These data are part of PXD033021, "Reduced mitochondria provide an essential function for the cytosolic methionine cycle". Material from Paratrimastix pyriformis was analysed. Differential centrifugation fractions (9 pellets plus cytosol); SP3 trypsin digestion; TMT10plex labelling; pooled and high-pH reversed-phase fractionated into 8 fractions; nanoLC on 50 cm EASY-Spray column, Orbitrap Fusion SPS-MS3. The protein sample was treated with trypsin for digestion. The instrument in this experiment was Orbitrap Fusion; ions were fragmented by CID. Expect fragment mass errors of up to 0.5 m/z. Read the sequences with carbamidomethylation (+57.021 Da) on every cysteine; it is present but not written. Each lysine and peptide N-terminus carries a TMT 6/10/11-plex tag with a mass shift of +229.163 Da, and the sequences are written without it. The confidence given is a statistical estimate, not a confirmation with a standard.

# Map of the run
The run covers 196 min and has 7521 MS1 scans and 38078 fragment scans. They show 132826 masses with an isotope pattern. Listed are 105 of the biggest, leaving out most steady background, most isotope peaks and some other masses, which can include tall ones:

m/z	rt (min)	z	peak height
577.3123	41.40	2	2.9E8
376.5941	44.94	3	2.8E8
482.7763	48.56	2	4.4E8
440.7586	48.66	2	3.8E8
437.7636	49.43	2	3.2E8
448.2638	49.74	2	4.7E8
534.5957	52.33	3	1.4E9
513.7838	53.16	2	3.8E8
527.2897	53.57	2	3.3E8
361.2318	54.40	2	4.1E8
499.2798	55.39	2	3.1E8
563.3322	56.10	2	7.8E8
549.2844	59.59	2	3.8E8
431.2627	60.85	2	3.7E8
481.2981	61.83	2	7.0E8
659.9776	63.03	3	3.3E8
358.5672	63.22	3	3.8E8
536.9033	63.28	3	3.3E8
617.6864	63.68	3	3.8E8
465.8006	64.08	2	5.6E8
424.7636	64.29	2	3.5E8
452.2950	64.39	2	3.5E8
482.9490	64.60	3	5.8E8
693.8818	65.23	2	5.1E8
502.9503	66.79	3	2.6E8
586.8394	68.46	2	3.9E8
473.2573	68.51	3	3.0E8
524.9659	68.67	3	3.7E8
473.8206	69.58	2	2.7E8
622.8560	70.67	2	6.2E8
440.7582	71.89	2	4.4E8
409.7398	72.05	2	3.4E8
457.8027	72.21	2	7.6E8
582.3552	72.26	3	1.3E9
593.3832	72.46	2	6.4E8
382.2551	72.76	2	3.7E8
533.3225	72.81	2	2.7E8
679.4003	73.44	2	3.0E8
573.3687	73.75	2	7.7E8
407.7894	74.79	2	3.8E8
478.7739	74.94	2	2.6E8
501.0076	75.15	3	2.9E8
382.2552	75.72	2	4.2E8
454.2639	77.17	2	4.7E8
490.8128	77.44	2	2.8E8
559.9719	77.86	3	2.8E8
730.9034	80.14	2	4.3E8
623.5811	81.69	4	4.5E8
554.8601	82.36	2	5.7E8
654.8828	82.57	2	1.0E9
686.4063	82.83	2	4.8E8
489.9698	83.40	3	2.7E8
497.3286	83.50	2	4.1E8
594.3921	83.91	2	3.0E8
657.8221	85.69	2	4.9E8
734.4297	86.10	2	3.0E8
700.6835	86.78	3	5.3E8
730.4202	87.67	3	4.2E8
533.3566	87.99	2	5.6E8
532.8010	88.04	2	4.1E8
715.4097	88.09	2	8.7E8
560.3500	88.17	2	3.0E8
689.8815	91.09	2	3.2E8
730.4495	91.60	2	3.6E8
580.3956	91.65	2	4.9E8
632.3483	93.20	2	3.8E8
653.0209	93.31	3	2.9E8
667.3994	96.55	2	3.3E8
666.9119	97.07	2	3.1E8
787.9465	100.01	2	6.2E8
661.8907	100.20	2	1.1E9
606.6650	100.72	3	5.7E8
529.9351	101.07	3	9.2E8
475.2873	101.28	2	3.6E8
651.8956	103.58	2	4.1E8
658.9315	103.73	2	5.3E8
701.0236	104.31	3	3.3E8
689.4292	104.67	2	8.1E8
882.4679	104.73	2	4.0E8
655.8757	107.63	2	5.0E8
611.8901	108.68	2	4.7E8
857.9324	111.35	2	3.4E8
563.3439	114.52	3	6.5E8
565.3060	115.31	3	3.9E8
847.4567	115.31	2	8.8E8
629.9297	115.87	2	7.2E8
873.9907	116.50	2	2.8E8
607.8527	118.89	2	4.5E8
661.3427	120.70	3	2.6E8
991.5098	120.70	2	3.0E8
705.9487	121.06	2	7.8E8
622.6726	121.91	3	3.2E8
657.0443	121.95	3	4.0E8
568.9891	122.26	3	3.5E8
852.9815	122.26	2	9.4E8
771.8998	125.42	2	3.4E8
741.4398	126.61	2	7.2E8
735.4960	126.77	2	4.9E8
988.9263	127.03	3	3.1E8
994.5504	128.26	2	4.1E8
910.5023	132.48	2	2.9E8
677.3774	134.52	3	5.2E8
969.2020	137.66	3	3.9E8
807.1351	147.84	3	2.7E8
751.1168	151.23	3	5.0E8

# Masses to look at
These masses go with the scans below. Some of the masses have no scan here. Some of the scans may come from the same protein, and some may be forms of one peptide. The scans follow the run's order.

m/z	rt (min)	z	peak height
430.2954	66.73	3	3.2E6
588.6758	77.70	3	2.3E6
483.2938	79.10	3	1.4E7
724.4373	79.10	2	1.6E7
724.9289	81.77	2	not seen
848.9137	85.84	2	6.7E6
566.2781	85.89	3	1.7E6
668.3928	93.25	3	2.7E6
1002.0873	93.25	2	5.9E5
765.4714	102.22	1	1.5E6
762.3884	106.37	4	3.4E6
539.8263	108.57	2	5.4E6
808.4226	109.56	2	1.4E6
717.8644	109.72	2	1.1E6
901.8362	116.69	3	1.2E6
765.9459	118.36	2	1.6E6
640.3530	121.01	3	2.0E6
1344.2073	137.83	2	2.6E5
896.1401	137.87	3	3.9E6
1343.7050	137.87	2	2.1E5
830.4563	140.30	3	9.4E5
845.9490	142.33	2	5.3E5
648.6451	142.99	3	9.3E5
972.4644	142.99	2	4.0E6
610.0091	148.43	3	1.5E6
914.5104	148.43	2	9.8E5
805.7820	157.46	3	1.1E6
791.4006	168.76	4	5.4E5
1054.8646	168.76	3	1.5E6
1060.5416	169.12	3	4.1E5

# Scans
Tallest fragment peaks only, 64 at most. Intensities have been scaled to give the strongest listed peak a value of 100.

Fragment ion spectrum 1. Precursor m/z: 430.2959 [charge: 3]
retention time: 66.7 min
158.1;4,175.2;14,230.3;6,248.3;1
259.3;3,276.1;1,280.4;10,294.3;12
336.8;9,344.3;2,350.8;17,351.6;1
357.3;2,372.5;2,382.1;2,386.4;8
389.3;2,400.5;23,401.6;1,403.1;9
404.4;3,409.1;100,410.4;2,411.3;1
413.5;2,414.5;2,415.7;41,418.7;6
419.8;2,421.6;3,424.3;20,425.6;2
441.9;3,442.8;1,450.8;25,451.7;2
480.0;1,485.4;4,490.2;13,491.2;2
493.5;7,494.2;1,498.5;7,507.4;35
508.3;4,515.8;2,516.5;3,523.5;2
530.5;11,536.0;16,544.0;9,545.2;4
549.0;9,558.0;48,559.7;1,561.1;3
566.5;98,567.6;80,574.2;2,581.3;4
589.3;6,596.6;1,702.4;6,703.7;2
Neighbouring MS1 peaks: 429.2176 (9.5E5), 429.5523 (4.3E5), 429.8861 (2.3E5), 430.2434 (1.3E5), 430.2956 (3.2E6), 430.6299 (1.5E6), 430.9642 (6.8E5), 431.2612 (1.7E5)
Ion assignments:
558.0  b6++
507.4  b5++
450.8  b4++
400.5  b3++
424.3  parent-H2O+++
350.8  b2++
175.2  y1
490.2  y4
294.3  b1++
549.0  b6-H2O++
702.4  y6
589.3  y5
158.1  y1-NH3
491.2  y4 M+1
Top hit: KLVTLTR (prob. 0.99)
Protein: Hercynylcysteine sulfoxide lyase (PAPYR_1008, A0ABQ8UU57)

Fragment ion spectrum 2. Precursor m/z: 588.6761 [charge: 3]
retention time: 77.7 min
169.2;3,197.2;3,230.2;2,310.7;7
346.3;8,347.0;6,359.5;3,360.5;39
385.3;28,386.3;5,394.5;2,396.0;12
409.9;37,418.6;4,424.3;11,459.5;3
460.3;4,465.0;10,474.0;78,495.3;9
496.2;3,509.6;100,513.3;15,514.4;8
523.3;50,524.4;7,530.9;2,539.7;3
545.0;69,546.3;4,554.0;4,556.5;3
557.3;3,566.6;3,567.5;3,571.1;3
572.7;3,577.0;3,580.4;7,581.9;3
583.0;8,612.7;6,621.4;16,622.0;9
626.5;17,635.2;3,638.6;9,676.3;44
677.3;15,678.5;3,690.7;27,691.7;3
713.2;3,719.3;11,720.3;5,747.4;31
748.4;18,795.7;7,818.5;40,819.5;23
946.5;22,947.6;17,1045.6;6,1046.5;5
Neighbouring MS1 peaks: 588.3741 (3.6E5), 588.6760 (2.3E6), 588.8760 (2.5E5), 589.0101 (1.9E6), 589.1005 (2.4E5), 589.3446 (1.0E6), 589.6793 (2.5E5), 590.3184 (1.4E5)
Ion assignments:
509.6  b8++
474.0  y8++ or b7++
545.0  b9++
523.3  b3 or y9++
676.3  y5
818.5  y7 or b6
360.5  b5++
409.9  y7++ or b6++
747.4  y6
385.3  y3
690.7  b11++
946.5  y8 or b7
748.4  y6 M+1
626.5  b10++
621.4  y11++
513.3  y4
677.3  y5 M+1
719.3  b5
424.3  b2
495.3  a3 or y4-H2O
795.7  b13++
310.7  b4++
1045.6  y9
386.3  y3 M+1
720.3  b5 M+1
1046.5  y9 M+1
Top hit: GHVPVVQAAYQPLR (prob. 0.99)
Protein: acetyl-CoA carboxytransferase (PAPYR_5624, A0ABQ8UHD7)

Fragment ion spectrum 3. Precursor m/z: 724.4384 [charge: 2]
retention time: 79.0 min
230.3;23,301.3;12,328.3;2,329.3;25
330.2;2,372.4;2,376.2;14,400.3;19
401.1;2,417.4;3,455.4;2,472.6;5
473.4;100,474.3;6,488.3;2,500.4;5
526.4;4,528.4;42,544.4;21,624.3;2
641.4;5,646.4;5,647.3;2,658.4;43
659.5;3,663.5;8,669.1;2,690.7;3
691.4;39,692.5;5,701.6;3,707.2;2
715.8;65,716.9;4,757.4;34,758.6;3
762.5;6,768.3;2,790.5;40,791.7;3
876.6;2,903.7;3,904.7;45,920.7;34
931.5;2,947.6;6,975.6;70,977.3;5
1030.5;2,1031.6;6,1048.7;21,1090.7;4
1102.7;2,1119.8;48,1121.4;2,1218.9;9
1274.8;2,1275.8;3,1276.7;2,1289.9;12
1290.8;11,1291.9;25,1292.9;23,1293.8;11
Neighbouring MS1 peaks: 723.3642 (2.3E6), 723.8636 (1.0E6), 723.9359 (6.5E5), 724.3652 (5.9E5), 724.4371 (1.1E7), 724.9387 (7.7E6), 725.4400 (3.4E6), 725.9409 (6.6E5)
Ion assignments:
473.4  y2
975.6  b7
715.8  parent-H2O++
1119.8  y8
904.7  b6
658.4  y4
528.4  b3
790.5  b5
691.4  b4
920.7  y6
757.4  y5
329.3  b1
1048.7  y7
544.4  y3
400.3  b2
376.2  y1
301.3  a1
663.5  a4
474.3  y2 M+1
947.6  a7
1031.6  y7-NH3
762.5  a5
500.4  a3
692.5  b4 M+1
641.4  y4-NH3
526.4  y3-H2O
659.5  y4 M+1
758.6  y5 M+1
903.7  y6-NH3
1102.7  y8-NH3
372.4  a2
876.6  a6
401.1  b2 M+1
Top hit: VAQYVNAPK (prob. 0.99)
Protein: Hercynylcysteine sulfoxide lyase (PAPYR_1008, A0ABQ8UU57)

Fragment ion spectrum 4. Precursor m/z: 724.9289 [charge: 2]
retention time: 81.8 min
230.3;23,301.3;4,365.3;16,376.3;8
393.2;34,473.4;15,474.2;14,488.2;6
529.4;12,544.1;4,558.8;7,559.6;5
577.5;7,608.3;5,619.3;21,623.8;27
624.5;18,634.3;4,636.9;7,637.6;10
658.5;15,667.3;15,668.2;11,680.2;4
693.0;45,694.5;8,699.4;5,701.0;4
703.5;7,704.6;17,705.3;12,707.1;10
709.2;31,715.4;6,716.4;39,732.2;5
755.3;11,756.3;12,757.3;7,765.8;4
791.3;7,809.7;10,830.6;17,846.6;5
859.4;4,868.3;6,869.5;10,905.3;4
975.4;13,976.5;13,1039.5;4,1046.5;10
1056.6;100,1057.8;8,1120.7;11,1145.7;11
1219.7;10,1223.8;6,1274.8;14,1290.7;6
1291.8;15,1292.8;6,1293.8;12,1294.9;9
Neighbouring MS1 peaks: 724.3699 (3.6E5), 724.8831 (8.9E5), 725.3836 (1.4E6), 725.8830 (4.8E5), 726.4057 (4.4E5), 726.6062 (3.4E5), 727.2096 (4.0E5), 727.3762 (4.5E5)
Against scan 3, this peptide measures about 0.98 Da heavier. Recurring here: scan 3's y1, y2 and y4.
Ion assignments:
1056.6  b8-NH3
716.4  parent-H2O++
658.5  y4
473.4  y2
976.5  b7
529.4  b3
1120.7  y8
1057.8  b8-NH3 M+1
376.3  y1
791.3  b5
905.3  b6
301.3  a1
Top hit: VAQ[Deamidated]YVNAPK (prob. 0.95)
Protein: Hercynylcysteine sulfoxide lyase (PAPYR_1008, A0ABQ8UU57)

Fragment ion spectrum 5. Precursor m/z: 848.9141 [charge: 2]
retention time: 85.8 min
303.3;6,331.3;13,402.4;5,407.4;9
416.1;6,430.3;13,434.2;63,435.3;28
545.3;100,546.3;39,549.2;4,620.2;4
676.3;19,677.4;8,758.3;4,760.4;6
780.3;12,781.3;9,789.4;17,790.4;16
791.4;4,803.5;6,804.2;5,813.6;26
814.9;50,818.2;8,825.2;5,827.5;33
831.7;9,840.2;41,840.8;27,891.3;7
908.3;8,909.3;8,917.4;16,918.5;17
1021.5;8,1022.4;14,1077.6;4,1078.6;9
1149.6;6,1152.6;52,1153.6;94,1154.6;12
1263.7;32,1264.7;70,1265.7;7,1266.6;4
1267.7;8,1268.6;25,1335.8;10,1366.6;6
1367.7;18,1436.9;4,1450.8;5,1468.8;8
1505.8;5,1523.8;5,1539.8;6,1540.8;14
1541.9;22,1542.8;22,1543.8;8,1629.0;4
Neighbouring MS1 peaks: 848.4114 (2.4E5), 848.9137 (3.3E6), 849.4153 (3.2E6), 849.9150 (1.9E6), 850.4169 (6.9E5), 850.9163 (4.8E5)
Ion assignments:
545.3  b3
434.2  y4
1152.6  y10
840.2  parent-H2O++
546.3  b3 M+1
1263.7  b9
676.3  b4
789.4  b5
917.4  b6
430.3  b2
331.3  b1
780.3  y7
908.3  y8
1267.7  y11
1021.5  y9
677.4  b4 M+1
891.3  y8-NH3
303.3  a1
1366.6  y12
416.1  y4-H2O
402.4  a2
620.2  y6
549.2  y5
1077.6  b7
Top hit: TVDMLQCADATSR (prob. 0.99)
Protein: acetyl-CoA carboxytransferase (PAPYR_5624, A0ABQ8UHD7)

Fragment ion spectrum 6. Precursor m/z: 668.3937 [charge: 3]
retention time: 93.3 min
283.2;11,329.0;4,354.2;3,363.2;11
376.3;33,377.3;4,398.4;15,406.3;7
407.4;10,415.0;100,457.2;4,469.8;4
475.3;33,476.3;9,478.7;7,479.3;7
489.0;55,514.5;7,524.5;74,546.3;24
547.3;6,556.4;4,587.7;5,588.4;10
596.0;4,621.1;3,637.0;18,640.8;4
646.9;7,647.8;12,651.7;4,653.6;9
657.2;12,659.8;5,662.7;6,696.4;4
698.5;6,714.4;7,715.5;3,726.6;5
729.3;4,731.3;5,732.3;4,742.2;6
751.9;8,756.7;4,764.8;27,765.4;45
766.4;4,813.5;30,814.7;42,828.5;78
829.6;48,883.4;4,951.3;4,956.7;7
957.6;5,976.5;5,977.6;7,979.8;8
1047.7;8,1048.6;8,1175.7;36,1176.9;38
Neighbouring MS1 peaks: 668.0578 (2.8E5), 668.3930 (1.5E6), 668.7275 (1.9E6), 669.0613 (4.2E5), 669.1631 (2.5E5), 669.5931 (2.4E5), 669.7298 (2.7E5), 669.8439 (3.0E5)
Ion assignments:
415.0  y6++
828.5  y6
524.5  b9++
489.0  b8++
829.6  y6 M+1
814.7  b15++
1175.7  b10
376.3  y1
475.3  y2
813.5  b7
764.8  b14++ or y13-H2O++
546.3  y3
637.0  b11++
407.4  b7++
588.4  b10++
476.3  y2 M+1
1047.7  b9
956.7  y7
514.5  y8++
547.3  y3 M+1
976.5  b8
957.6  y7 M+1
457.2  b3
596.0  y9++
377.3  y1 M+1
556.4  b4
Top hit: AGVVGTVYAQPGQAVK (prob. 0.99)
Protein: acetyl-CoA carboxytransferase (PAPYR_5624, A0ABQ8UHD7)

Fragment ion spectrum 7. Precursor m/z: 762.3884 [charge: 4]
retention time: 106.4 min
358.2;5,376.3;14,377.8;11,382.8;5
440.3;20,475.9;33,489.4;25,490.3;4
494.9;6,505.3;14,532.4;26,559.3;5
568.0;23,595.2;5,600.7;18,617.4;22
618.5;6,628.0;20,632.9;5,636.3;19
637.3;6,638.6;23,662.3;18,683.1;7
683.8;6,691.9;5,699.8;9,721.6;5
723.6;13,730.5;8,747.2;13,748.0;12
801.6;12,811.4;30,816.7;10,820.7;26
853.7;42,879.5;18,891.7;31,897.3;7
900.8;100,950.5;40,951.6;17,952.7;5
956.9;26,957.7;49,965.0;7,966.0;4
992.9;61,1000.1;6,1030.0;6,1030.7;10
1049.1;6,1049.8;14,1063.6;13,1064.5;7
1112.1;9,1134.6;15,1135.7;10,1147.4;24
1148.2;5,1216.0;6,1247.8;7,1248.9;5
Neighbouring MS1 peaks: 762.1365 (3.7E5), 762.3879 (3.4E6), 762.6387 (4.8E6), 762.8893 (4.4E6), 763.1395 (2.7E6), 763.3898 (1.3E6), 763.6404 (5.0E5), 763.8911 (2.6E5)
Ion assignments:
900.8  y12++
992.9  y14++
853.7  b19+++
950.5  b6
475.9  b6++
820.7  y11++
532.4  b7++
489.4  y2
1147.4  b17++
638.6  y13+++
617.4  y3
440.3  b5++
628.0  y8++
636.3  b3
879.5  b5
662.3  y14+++
600.7  y12+++
951.6  b6 M+1
1134.6  b8
376.3  y1
505.3  b2
1063.6  b7
723.6  y16+++
377.8  y4++
1135.7  b8 M+1
699.8  y15+++
1064.5  b7 M+1
1247.8  b9
1030.0  b15++
618.5  y3 M+1
494.9  y6++
1049.1  y15++
637.3  b3 M+1
691.9  y9++
559.3  y7++
1248.9  b9 M+1
490.3  y2 M+1
Top hit: QFMQDALALCEQQHEYAHQLK (prob. 0.99)
Protein: acetyl-CoA carboxytransferase (PAPYR_5624, A0ABQ8UHD7)

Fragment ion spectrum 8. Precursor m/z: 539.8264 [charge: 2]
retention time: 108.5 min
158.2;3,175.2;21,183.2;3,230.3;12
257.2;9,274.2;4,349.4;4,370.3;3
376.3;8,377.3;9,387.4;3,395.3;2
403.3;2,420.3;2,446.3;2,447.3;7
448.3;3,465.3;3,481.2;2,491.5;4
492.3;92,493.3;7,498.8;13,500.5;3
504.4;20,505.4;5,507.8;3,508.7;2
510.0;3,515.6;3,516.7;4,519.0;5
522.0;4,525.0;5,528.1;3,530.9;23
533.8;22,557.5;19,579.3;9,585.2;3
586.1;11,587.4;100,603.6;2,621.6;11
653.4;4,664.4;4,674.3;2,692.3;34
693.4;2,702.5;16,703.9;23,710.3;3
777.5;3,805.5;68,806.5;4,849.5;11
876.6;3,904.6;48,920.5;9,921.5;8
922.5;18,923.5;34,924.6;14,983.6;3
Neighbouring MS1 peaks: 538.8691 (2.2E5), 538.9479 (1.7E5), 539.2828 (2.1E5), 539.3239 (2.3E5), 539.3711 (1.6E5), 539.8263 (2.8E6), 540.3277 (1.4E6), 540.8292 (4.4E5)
Ion assignments:
587.4  y5
492.3  b2
805.5  b5
904.6  b6
692.3  b4
530.9  parent-H2O++
175.2  y1
702.5  y6
377.3  b1
257.2  y2-NH3
579.3  b3
493.3  b2 M+1
274.2  y2
349.4  a1
806.5  b5 M+1
777.5  a5
500.5  y4
370.3  y3-NH3
158.2  y1-NH3
387.4  y3
693.4  b4 M+1
Top hit: FDSLLVR (prob. 0.99)
Protein: acetyl-CoA carboxytransferase (PAPYR_5624, A0ABQ8UHD7)

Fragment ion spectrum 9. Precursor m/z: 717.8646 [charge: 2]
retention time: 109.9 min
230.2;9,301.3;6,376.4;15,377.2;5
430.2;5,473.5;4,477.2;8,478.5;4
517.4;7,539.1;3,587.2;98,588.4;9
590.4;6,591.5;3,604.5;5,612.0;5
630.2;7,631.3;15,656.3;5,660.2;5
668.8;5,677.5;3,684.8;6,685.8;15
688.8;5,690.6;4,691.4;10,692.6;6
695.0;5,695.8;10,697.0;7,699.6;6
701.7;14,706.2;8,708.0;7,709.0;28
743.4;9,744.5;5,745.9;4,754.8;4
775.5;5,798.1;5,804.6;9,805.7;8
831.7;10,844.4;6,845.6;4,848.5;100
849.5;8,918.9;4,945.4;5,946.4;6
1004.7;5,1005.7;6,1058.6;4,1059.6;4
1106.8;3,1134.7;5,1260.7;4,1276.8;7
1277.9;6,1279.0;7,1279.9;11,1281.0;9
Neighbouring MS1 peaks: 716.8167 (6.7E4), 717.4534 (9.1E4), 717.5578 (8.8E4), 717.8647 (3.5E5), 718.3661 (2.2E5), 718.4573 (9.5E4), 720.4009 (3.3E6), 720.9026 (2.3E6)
Ion assignments:
848.5  b5
587.2  y4
709.0  parent-H2O++
588.4  y4 M+1
849.5  b5 M+1
604.5  b3
1058.6  y8
1260.7  b8
1059.6  y8 M+1
Top hit: FLNEDPWER (prob. 0.95)
Protein: acetyl-CoA carboxytransferase (PAPYR_5624, A0ABQ8UHD7)

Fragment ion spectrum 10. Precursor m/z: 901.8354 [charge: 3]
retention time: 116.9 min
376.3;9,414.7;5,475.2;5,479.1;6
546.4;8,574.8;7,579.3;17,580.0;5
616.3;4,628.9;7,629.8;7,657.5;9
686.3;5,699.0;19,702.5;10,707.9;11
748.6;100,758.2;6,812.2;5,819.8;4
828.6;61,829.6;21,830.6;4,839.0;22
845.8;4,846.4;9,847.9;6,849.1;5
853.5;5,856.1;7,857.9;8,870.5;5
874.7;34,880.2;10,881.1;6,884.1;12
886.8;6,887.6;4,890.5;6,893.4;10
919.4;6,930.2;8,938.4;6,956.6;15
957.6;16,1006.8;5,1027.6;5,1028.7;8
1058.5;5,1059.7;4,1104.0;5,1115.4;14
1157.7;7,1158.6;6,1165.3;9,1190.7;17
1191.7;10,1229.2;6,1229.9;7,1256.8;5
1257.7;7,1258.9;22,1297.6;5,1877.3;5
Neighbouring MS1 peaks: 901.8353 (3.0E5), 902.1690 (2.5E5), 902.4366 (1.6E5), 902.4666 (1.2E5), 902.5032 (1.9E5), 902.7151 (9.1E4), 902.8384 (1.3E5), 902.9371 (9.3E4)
Against scan 6, this peptide measures about 700.33 Da heavier. Shared peaks include that scan's y1, y3, y6, y6++ and y7. Moved by the same mass, divided by the ion's charge: that scan's b3 to 1157.7 (b10 here), b4 to 1256.8 (b11 here), b8++ to 839.0 (b15++ here), b9++ to 874.7 (b16++ here).
Ion assignments:
748.6  b14-H2O++
828.6  y6
874.7  b16++
839.0  b15++
829.6  y6 M+1
699.0  b13-H2O++
1190.7  y9
579.3  b10++
956.6  y7
1115.4  b21++
707.9  b13++
1191.7  y9 M+1
702.5  b5
657.5  b12++
376.3  y1
546.4  y3
1157.7  b10
628.9  b11++
1158.6  b10 M+1
1027.6  y8
1058.5  b9
1256.8  b11
414.7  y6++
1059.7  b9 M+1
Top hit: SQVASPMAGVVGTVYAQPGQAVK (prob. 0.99)
Protein: acetyl-CoA carboxytransferase (PAPYR_5624, A0ABQ8UHD7)

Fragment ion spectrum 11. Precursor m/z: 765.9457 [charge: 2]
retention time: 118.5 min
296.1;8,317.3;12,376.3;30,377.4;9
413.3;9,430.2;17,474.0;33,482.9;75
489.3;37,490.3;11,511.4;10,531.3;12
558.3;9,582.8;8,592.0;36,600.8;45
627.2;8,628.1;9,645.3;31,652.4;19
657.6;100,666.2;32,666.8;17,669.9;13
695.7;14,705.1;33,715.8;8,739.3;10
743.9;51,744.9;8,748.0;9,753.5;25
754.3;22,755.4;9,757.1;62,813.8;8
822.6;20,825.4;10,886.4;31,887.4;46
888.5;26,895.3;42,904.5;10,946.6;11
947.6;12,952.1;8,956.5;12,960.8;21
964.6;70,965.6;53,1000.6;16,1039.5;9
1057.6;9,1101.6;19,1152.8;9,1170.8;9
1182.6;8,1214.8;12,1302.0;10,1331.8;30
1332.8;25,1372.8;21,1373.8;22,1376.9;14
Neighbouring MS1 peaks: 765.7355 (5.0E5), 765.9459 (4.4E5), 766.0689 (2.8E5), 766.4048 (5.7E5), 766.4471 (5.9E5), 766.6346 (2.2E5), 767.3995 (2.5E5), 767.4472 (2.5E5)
Ion assignments:
757.1  parent-H2O++
474.0  y3
645.3  b4
886.4  y7
1101.6  y9
430.2  b2
1000.6  y8
1214.8  y10
956.5  b7
531.3  b3
317.3  b1
825.4  b6-H2O
1039.5  b8-H2O
558.3  y4-NH3
1170.8  b9
1057.6  b8
627.2  b4-H2O
Top hit: SLTNPTLTLWR (prob. 0.99)
Protein: EGF-like domain-containing protein (PAPYR_1514, A0ABQ8UW96)

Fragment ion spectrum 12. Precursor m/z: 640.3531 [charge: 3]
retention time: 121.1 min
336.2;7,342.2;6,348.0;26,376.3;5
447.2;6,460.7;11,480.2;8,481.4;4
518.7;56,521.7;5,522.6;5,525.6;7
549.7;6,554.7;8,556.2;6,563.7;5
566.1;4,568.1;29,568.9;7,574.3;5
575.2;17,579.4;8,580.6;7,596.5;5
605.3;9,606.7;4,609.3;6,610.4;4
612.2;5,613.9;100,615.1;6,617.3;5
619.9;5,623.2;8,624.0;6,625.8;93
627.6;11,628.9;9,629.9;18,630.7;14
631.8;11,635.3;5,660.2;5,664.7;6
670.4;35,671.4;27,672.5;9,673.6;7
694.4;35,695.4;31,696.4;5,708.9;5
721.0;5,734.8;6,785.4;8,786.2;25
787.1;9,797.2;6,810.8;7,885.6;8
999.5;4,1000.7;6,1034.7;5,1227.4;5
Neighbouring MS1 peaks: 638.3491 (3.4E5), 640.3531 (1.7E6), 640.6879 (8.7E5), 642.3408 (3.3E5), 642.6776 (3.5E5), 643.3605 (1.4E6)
Ion assignments:
625.8  b9++
518.7  b7++
694.4  b4
670.4  y6
568.1  b8++
348.0  b4++
460.7  b6++
480.2  b2
579.4  b3
785.4  y7
342.2  y3-NH3
999.5  y9
Top hit: IHVDPEDVDPLTALR (prob. 0.99)
Protein: EGF-like domain-containing protein (PAPYR_1514, A0ABQ8UW96)

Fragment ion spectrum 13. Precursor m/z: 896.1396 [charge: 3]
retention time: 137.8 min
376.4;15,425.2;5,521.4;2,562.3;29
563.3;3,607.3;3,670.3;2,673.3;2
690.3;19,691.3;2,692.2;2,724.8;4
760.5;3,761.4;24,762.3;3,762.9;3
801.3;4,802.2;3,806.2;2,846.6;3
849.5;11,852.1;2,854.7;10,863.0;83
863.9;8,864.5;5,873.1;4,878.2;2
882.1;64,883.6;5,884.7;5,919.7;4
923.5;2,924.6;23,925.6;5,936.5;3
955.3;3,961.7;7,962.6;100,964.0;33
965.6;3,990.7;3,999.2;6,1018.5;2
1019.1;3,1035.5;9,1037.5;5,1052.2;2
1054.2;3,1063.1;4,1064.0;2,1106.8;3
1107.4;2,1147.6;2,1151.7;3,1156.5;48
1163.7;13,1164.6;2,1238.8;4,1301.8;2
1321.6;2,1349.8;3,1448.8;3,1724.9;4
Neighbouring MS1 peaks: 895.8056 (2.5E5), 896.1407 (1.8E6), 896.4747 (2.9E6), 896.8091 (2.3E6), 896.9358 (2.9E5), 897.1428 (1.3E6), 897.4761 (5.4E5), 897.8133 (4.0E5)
Ion assignments:
962.6  b6
863.0  y13++
882.1  b14++
1156.5  b18++
964.0  b15++
562.3  y2
761.4  y4
924.6  y5
690.3  y3
376.4  y1
849.5  b5
999.2  b16++
1037.5  y6
925.6  y5 M+1
724.8  b11++
1724.9  y13
919.7  y14++
873.1  b14-H2O++
1063.1  b17++
1238.8  y8
607.3  b3
563.3  y2 M+1
1054.2  b17-H2O++
1448.8  b11
762.3  y4 M+1
1151.7  y7
1301.8  b10
691.3  y3 M+1
Top hit: VYDNQIPGGQFSNLYAQWK (prob. 0.99)
Protein: acetyl-CoA carboxytransferase (PAPYR_5624, A0ABQ8UHD7)

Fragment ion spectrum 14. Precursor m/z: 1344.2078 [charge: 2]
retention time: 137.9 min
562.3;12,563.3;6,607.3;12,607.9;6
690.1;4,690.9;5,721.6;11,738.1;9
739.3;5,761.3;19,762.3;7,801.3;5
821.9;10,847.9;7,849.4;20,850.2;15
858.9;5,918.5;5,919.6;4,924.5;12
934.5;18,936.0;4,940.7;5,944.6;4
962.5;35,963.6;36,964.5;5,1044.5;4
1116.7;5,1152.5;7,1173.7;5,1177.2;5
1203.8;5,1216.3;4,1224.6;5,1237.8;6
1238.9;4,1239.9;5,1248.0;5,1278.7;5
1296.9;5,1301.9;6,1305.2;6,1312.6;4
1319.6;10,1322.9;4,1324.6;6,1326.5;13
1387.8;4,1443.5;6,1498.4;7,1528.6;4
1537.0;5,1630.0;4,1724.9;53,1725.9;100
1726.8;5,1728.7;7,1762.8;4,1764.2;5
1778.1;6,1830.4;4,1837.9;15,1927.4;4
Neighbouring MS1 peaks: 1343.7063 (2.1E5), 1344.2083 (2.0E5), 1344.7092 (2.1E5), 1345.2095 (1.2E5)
Ion assignments:
1724.9  y13
962.5  b6
849.4  b5
761.3  y4
934.5  a6
1837.9  y14
562.3  y2
924.5  y5
607.3  b3
721.6  b4
762.3  y4 M+1
563.3  y2 M+1
1173.7  b9
1116.7  b8
1762.8  b14
944.6  b6-H2O
Top hit: VYDNQIPGGQFSNLYAQWK via the M+1 peak (prob. 0.99)
Protein: acetyl-CoA carboxytransferase (PAPYR_5624, A0ABQ8UHD7)

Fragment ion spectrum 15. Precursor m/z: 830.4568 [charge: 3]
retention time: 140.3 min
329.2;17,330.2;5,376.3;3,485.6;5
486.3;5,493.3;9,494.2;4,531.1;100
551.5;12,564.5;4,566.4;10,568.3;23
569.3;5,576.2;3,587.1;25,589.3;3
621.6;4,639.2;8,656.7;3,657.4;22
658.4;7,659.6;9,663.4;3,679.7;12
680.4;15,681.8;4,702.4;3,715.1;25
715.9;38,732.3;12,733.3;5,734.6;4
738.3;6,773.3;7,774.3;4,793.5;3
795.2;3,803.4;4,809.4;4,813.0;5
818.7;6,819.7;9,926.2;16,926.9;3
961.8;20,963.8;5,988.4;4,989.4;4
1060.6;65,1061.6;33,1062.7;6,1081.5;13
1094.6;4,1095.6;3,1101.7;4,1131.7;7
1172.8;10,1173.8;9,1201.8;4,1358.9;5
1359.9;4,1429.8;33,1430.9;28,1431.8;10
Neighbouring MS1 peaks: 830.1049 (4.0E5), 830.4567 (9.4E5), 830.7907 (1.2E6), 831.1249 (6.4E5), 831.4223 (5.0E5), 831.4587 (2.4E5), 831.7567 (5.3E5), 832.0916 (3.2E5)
Ion assignments:
531.1  y11++
1060.6  y11
715.9  b11++
1061.6  y11 M+1
1429.8  b11
1430.9  b11 M+1
587.1  b9++
568.3  y6
657.4  b4
961.8  b16++
329.2  y3
926.2  b15++
1081.5  b19++
551.5  b8++
1172.8  b9
566.4  y12++
659.6  y13++
1173.8  b9 M+1
1131.7  y12
658.4  b4 M+1
569.3  y6 M+1
988.4  b7
1101.7  b8
Top hit: AEQVPSFIAWAPPQVAPAAPGR (prob. 0.99)
Protein: Clathrin heavy chain (PAPYR_3055, A0ABQ8UVL9)

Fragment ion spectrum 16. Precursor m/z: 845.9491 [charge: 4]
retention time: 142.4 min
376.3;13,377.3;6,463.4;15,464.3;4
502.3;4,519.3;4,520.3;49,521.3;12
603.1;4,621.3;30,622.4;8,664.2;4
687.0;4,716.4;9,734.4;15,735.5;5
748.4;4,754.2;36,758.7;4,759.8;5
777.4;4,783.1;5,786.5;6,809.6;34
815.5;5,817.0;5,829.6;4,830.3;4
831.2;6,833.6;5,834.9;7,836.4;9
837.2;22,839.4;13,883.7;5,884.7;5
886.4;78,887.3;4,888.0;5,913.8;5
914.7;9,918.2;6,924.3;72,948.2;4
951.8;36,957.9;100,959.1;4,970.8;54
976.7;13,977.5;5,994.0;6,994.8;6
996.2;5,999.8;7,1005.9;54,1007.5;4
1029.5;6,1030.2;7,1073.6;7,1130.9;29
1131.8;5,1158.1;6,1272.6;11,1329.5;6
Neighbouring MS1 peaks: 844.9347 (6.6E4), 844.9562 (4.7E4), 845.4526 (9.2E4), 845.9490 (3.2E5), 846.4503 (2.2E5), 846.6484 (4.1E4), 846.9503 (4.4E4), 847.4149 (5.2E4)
Ion assignments: -
Top hit: unknown

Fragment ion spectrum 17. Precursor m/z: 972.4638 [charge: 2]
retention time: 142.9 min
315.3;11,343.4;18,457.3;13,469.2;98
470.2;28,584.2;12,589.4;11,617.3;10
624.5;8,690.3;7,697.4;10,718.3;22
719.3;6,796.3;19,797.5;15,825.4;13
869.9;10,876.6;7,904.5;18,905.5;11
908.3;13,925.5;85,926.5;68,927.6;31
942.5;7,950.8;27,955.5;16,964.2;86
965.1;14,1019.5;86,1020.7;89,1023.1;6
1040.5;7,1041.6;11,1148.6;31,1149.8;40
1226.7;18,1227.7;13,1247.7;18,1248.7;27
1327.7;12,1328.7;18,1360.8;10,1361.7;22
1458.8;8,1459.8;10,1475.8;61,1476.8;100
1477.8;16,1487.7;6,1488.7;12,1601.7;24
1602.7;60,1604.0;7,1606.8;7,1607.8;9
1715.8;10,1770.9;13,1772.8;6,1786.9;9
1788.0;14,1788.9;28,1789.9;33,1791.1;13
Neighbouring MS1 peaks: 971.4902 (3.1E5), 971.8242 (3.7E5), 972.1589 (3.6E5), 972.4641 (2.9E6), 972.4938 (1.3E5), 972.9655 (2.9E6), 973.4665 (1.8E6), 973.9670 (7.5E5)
Ion assignments:
469.2  y3
1019.5  b6
925.5  y7
1475.8  b10
1148.6  b7
470.2  y3 M+1
1601.7  y12
718.3  b4
796.3  y6
1226.7  y9
904.5  b5
1247.7  b8
343.4  b1
1227.7  y9 M+1
457.3  b2
1327.7  y10
584.2  y4
589.4  a3
315.3  a1
905.5  b5 M+1
697.4  y5
617.3  b3
1360.8  b9
1458.8  b10-NH3
690.3  a4
1606.8  b11
876.6  a5
1040.5  y8
719.3  b4 M+1
1487.7  y11
Top hit: INCTWDEVLDMYR (prob. 0.99)
Protein: acetyl-CoA carboxytransferase (PAPYR_5624, A0ABQ8UHD7)

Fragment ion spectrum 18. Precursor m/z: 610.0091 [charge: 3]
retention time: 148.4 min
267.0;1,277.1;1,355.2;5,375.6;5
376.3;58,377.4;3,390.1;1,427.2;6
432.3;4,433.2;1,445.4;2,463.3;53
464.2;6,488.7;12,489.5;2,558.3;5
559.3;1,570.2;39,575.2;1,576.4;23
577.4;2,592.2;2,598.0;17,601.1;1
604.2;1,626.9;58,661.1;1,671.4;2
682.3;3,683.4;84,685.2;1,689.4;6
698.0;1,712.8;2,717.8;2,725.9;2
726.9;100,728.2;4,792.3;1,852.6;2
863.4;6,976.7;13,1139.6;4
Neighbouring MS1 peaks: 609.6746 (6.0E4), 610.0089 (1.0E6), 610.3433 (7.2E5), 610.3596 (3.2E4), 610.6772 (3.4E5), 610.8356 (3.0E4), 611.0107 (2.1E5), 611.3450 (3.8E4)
Ion assignments:
726.9  b11++
683.4  b10++
376.3  y1
626.9  b9++
463.3  y2
570.2  b8++
576.4  y3
976.7  b7
488.7  b7++
689.4  y4
863.4  b6
464.2  y2 M+1
432.3  b6++
1139.6  b8
377.4  y1 M+1
671.4  y4-H2O
852.6  y5
577.4  y3 M+1
Top hit: CVGDMALYLLSK (prob. 0.99)
Protein: acetyl-CoA carboxytransferase (PAPYR_5624, A0ABQ8UHD7)

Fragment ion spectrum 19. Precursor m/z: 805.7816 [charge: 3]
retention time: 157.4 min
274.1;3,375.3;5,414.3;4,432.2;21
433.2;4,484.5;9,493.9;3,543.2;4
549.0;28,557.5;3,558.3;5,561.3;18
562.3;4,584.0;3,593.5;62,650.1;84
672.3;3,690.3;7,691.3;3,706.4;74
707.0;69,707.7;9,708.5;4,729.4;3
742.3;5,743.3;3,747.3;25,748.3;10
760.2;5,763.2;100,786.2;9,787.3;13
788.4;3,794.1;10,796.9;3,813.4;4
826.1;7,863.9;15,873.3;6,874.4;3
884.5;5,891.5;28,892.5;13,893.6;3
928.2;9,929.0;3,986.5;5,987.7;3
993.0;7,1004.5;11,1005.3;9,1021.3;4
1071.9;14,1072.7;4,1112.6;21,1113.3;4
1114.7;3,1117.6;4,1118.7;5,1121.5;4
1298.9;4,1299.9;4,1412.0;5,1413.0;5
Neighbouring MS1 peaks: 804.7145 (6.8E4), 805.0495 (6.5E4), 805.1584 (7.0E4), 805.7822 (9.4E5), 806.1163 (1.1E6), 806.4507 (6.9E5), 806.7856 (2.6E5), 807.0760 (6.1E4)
Ion assignments:
763.2  b14++
650.1  b12++
706.4  b13++
593.5  b11++
891.5  y9
747.3  y7
432.2  y4
1112.6  b22-H2O++ or b22-NH3++
561.3  y5
863.9  b17++
1071.9  b21++
787.3  y8-NH3
892.5  y9 M+1
1004.5  y10
748.3  y7 M+1
928.2  b18++
826.1  b16-H2O++
690.3  y6
873.3  y9-H2O
884.5  b8
375.3  y3
558.3  b4
986.5  y10-H2O
742.3  b6
1117.6  y11
1298.9  b12
562.3  y5 M+1
414.3  y4-H2O
433.2  y4 M+1
813.4  b7
1299.9  b12 M+1
543.2  y5-H2O
729.4  y7-H2O
274.1  y2
987.7  y10-H2O M+1
672.3  y6-H2O
691.3  y6 M+1
788.4  y8-NH3 M+1
1114.7  b10
Top hit: GAVTALAATEALILSGGEEGTVR (prob. 0.99)
Protein: Clathrin heavy chain (PAPYR_3055, A0ABQ8UVL9)

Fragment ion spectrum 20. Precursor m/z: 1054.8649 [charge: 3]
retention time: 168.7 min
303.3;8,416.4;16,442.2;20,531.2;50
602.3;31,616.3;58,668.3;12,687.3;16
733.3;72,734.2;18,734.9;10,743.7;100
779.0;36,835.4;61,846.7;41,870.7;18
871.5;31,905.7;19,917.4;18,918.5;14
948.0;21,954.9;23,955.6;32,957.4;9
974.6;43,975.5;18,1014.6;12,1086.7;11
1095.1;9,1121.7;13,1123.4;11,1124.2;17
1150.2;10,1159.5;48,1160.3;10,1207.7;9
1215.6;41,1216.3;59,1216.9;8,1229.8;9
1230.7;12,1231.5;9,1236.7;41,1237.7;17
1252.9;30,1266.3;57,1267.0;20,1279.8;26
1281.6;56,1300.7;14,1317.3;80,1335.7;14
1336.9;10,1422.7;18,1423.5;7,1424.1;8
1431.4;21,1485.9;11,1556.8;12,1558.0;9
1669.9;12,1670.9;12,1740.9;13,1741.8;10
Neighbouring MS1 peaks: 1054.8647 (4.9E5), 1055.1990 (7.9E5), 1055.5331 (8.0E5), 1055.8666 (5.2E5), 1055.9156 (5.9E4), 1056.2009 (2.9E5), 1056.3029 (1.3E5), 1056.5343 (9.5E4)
Ion assignments:
733.3  y6
835.4  b14++
1281.6  b23++
531.2  y4
1159.5  b21++
974.6  y9
1236.7  y11
1215.6  b22++
779.0  b13++
602.3  y5
954.9  b17-H2O++
442.2  b2
905.7  b16-H2O++
917.4  y8
975.5  y9 M+1
734.2  y6 M+1
1422.7  y13
870.7  b15++
1237.7  y11 M+1
1300.7  b10
1335.7  y12
918.5  y8 M+1
1740.9  b15
1121.7  y10
1014.6  b7
1669.9  b14
1670.9  b14 M+1
668.3  y12++ or b4
1556.8  b13
1485.9  b27-H2O++
1123.4  b20++
1150.2  b21-H2O++
1741.8  b15 M+1
1336.9  y12 M+1
957.4  y9-NH3
1558.0  b13 M+1
1095.1  b19++
303.3  y2
Top hit: VLPEGECQSANAALASVDFGAIMADLQR (prob. 0.99)
Protein: acetyl-CoA carboxytransferase (PAPYR_5624, A0ABQ8UHD7)

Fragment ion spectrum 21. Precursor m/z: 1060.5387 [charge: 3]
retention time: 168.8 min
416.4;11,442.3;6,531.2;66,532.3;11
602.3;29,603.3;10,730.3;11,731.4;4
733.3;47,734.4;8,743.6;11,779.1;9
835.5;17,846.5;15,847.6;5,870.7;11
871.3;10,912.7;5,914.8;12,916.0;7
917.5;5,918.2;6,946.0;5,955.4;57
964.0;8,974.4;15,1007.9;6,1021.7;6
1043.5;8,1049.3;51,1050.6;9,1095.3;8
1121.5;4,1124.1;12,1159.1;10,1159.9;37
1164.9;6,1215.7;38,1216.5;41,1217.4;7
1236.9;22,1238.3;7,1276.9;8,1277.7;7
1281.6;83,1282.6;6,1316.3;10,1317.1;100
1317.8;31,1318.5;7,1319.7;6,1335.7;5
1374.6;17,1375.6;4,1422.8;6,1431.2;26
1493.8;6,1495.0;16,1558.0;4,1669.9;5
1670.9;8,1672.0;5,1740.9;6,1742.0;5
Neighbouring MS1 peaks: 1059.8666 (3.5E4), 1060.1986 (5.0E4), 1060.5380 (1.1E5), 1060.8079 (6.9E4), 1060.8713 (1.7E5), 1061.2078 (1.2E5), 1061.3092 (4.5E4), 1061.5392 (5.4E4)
Ion assignments:
531.2  y4
1215.7  b22++
602.3  y5
835.5  b14++
914.8  b16++
870.7  b15++
416.4  y3
743.6  b12++
532.3  y4 M+1
1159.1  b21++
603.3  y5 M+1
779.1  b13++
1095.3  b19++
964.0  b17++
442.3  b2
1021.7  b18++
1740.9  b15
1493.8  b27-H2O++
1669.9  b14
1742.0  b15 M+1
Top hit: VLPEGECQSANAALASVDFGAIM[Oxidation]ADLQR via the M+1 peak (prob. 0.50) or VLPEGECQSANAALASVDFGAIM[Oxidation]ADLQ[Deamidated]R (prob. 0.30) or something else (prob. 0.20)
Either deamidation, or the instrument picked a heavier isotope.
Protein: acetyl-CoA carboxytransferase (PAPYR_5624, A0ABQ8UHD7), if the peptide is right

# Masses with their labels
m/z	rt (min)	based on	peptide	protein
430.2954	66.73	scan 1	KLVTLTR	Hercynylcysteine sulfoxide lyase (A0ABQ8UU57)
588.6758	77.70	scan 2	GHVPVVQAAYQPLR	acetyl-CoA carboxytransferase (A0ABQ8UHD7)
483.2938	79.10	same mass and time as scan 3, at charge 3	VAQYVNAPK	Hercynylcysteine sulfoxide lyase (A0ABQ8UU57)
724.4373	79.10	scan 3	VAQYVNAPK	Hercynylcysteine sulfoxide lyase (A0ABQ8UU57)
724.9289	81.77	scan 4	VAQ[Deamidated]YVNAPK	Hercynylcysteine sulfoxide lyase (A0ABQ8UU57)
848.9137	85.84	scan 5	TVDMLQCADATSR	acetyl-CoA carboxytransferase (A0ABQ8UHD7)
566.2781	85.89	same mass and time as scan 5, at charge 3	TVDMLQCADATSR	acetyl-CoA carboxytransferase (A0ABQ8UHD7)
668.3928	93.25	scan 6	AGVVGTVYAQPGQAVK	acetyl-CoA carboxytransferase (A0ABQ8UHD7)
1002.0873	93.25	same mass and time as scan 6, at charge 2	AGVVGTVYAQPGQAVK	acetyl-CoA carboxytransferase (A0ABQ8UHD7)
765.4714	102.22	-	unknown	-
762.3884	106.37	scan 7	QFMQDALALCEQQHEYAHQLK	acetyl-CoA carboxytransferase (A0ABQ8UHD7)
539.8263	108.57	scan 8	FDSLLVR	acetyl-CoA carboxytransferase (A0ABQ8UHD7)
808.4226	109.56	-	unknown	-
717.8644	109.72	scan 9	FLNEDPWER	acetyl-CoA carboxytransferase (A0ABQ8UHD7)
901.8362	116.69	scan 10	SQVASPMAGVVGTVYAQPGQAVK	acetyl-CoA carboxytransferase (A0ABQ8UHD7)
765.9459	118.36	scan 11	SLTNPTLTLWR	EGF-like domain-containing protein (A0ABQ8UW96)
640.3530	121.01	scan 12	IHVDPEDVDPLTALR	EGF-like domain-containing protein (A0ABQ8UW96)
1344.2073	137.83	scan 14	VYDNQIPGGQFSNLYAQWK via the M+1 peak	acetyl-CoA carboxytransferase (A0ABQ8UHD7)
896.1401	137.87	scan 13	VYDNQIPGGQFSNLYAQWK	acetyl-CoA carboxytransferase (A0ABQ8UHD7)
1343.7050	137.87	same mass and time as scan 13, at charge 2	VYDNQIPGGQFSNLYAQWK	acetyl-CoA carboxytransferase (A0ABQ8UHD7)
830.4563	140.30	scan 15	AEQVPSFIAWAPPQVAPAAPGR	Clathrin heavy chain (A0ABQ8UVL9)
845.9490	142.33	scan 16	unknown	-
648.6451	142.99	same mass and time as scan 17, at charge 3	INCTWDEVLDMYR	acetyl-CoA carboxytransferase (A0ABQ8UHD7)
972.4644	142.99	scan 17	INCTWDEVLDMYR	acetyl-CoA carboxytransferase (A0ABQ8UHD7)
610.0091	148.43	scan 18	CVGDMALYLLSK	acetyl-CoA carboxytransferase (A0ABQ8UHD7)
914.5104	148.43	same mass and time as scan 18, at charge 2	CVGDMALYLLSK	acetyl-CoA carboxytransferase (A0ABQ8UHD7)
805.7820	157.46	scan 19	GAVTALAATEALILSGGEEGTVR	Clathrin heavy chain (A0ABQ8UVL9)
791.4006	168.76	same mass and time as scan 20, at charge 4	VLPEGECQSANAALASVDFGAIMADLQR	acetyl-CoA carboxytransferase (A0ABQ8UHD7)
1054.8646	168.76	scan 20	VLPEGECQSANAALASVDFGAIMADLQR	acetyl-CoA carboxytransferase (A0ABQ8UHD7)
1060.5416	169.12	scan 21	VLPEGECQSANAALASVDFGAIM[Oxidation]ADLQR via the M+1 peak (uncertain)	acetyl-CoA carboxytransferase (A0ABQ8UHD7), if the peptide is right

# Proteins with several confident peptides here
- Scans 1, 3 and 4: 2 peptides of Hercynylcysteine sulfoxide lyase (PAPYR_1008, A0ABQ8UU57). These scans cover residues 71-79 and 185-191 of its 431 residues.
- Scans 2, 5, 6, 7, 8, 9, 10, 13, 14, 17, 18 and 20: 11 peptides of acetyl-CoA carboxytransferase (PAPYR_5624, A0ABQ8UHD7). These scans cover residues 505-525, 624-630, 646-659, 716-728, 750-758, 1004-1022, 1026-1038, 1056-1067, 1108-1135 and 1272-1294 of its 1345 residues. Scan 21 may belong here too.
- Scans 11 and 12: 2 peptides of EGF-like domain-containing protein (PAPYR_1514, A0ABQ8UW96). These scans cover residues 2121-2131 and 2348-2362 of its 2427 residues.
- Scans 15 and 19: 2 peptides of Clathrin heavy chain (PAPYR_3055, A0ABQ8UVL9). These scans cover residues 149-170 and 360-382 of its 580 residues.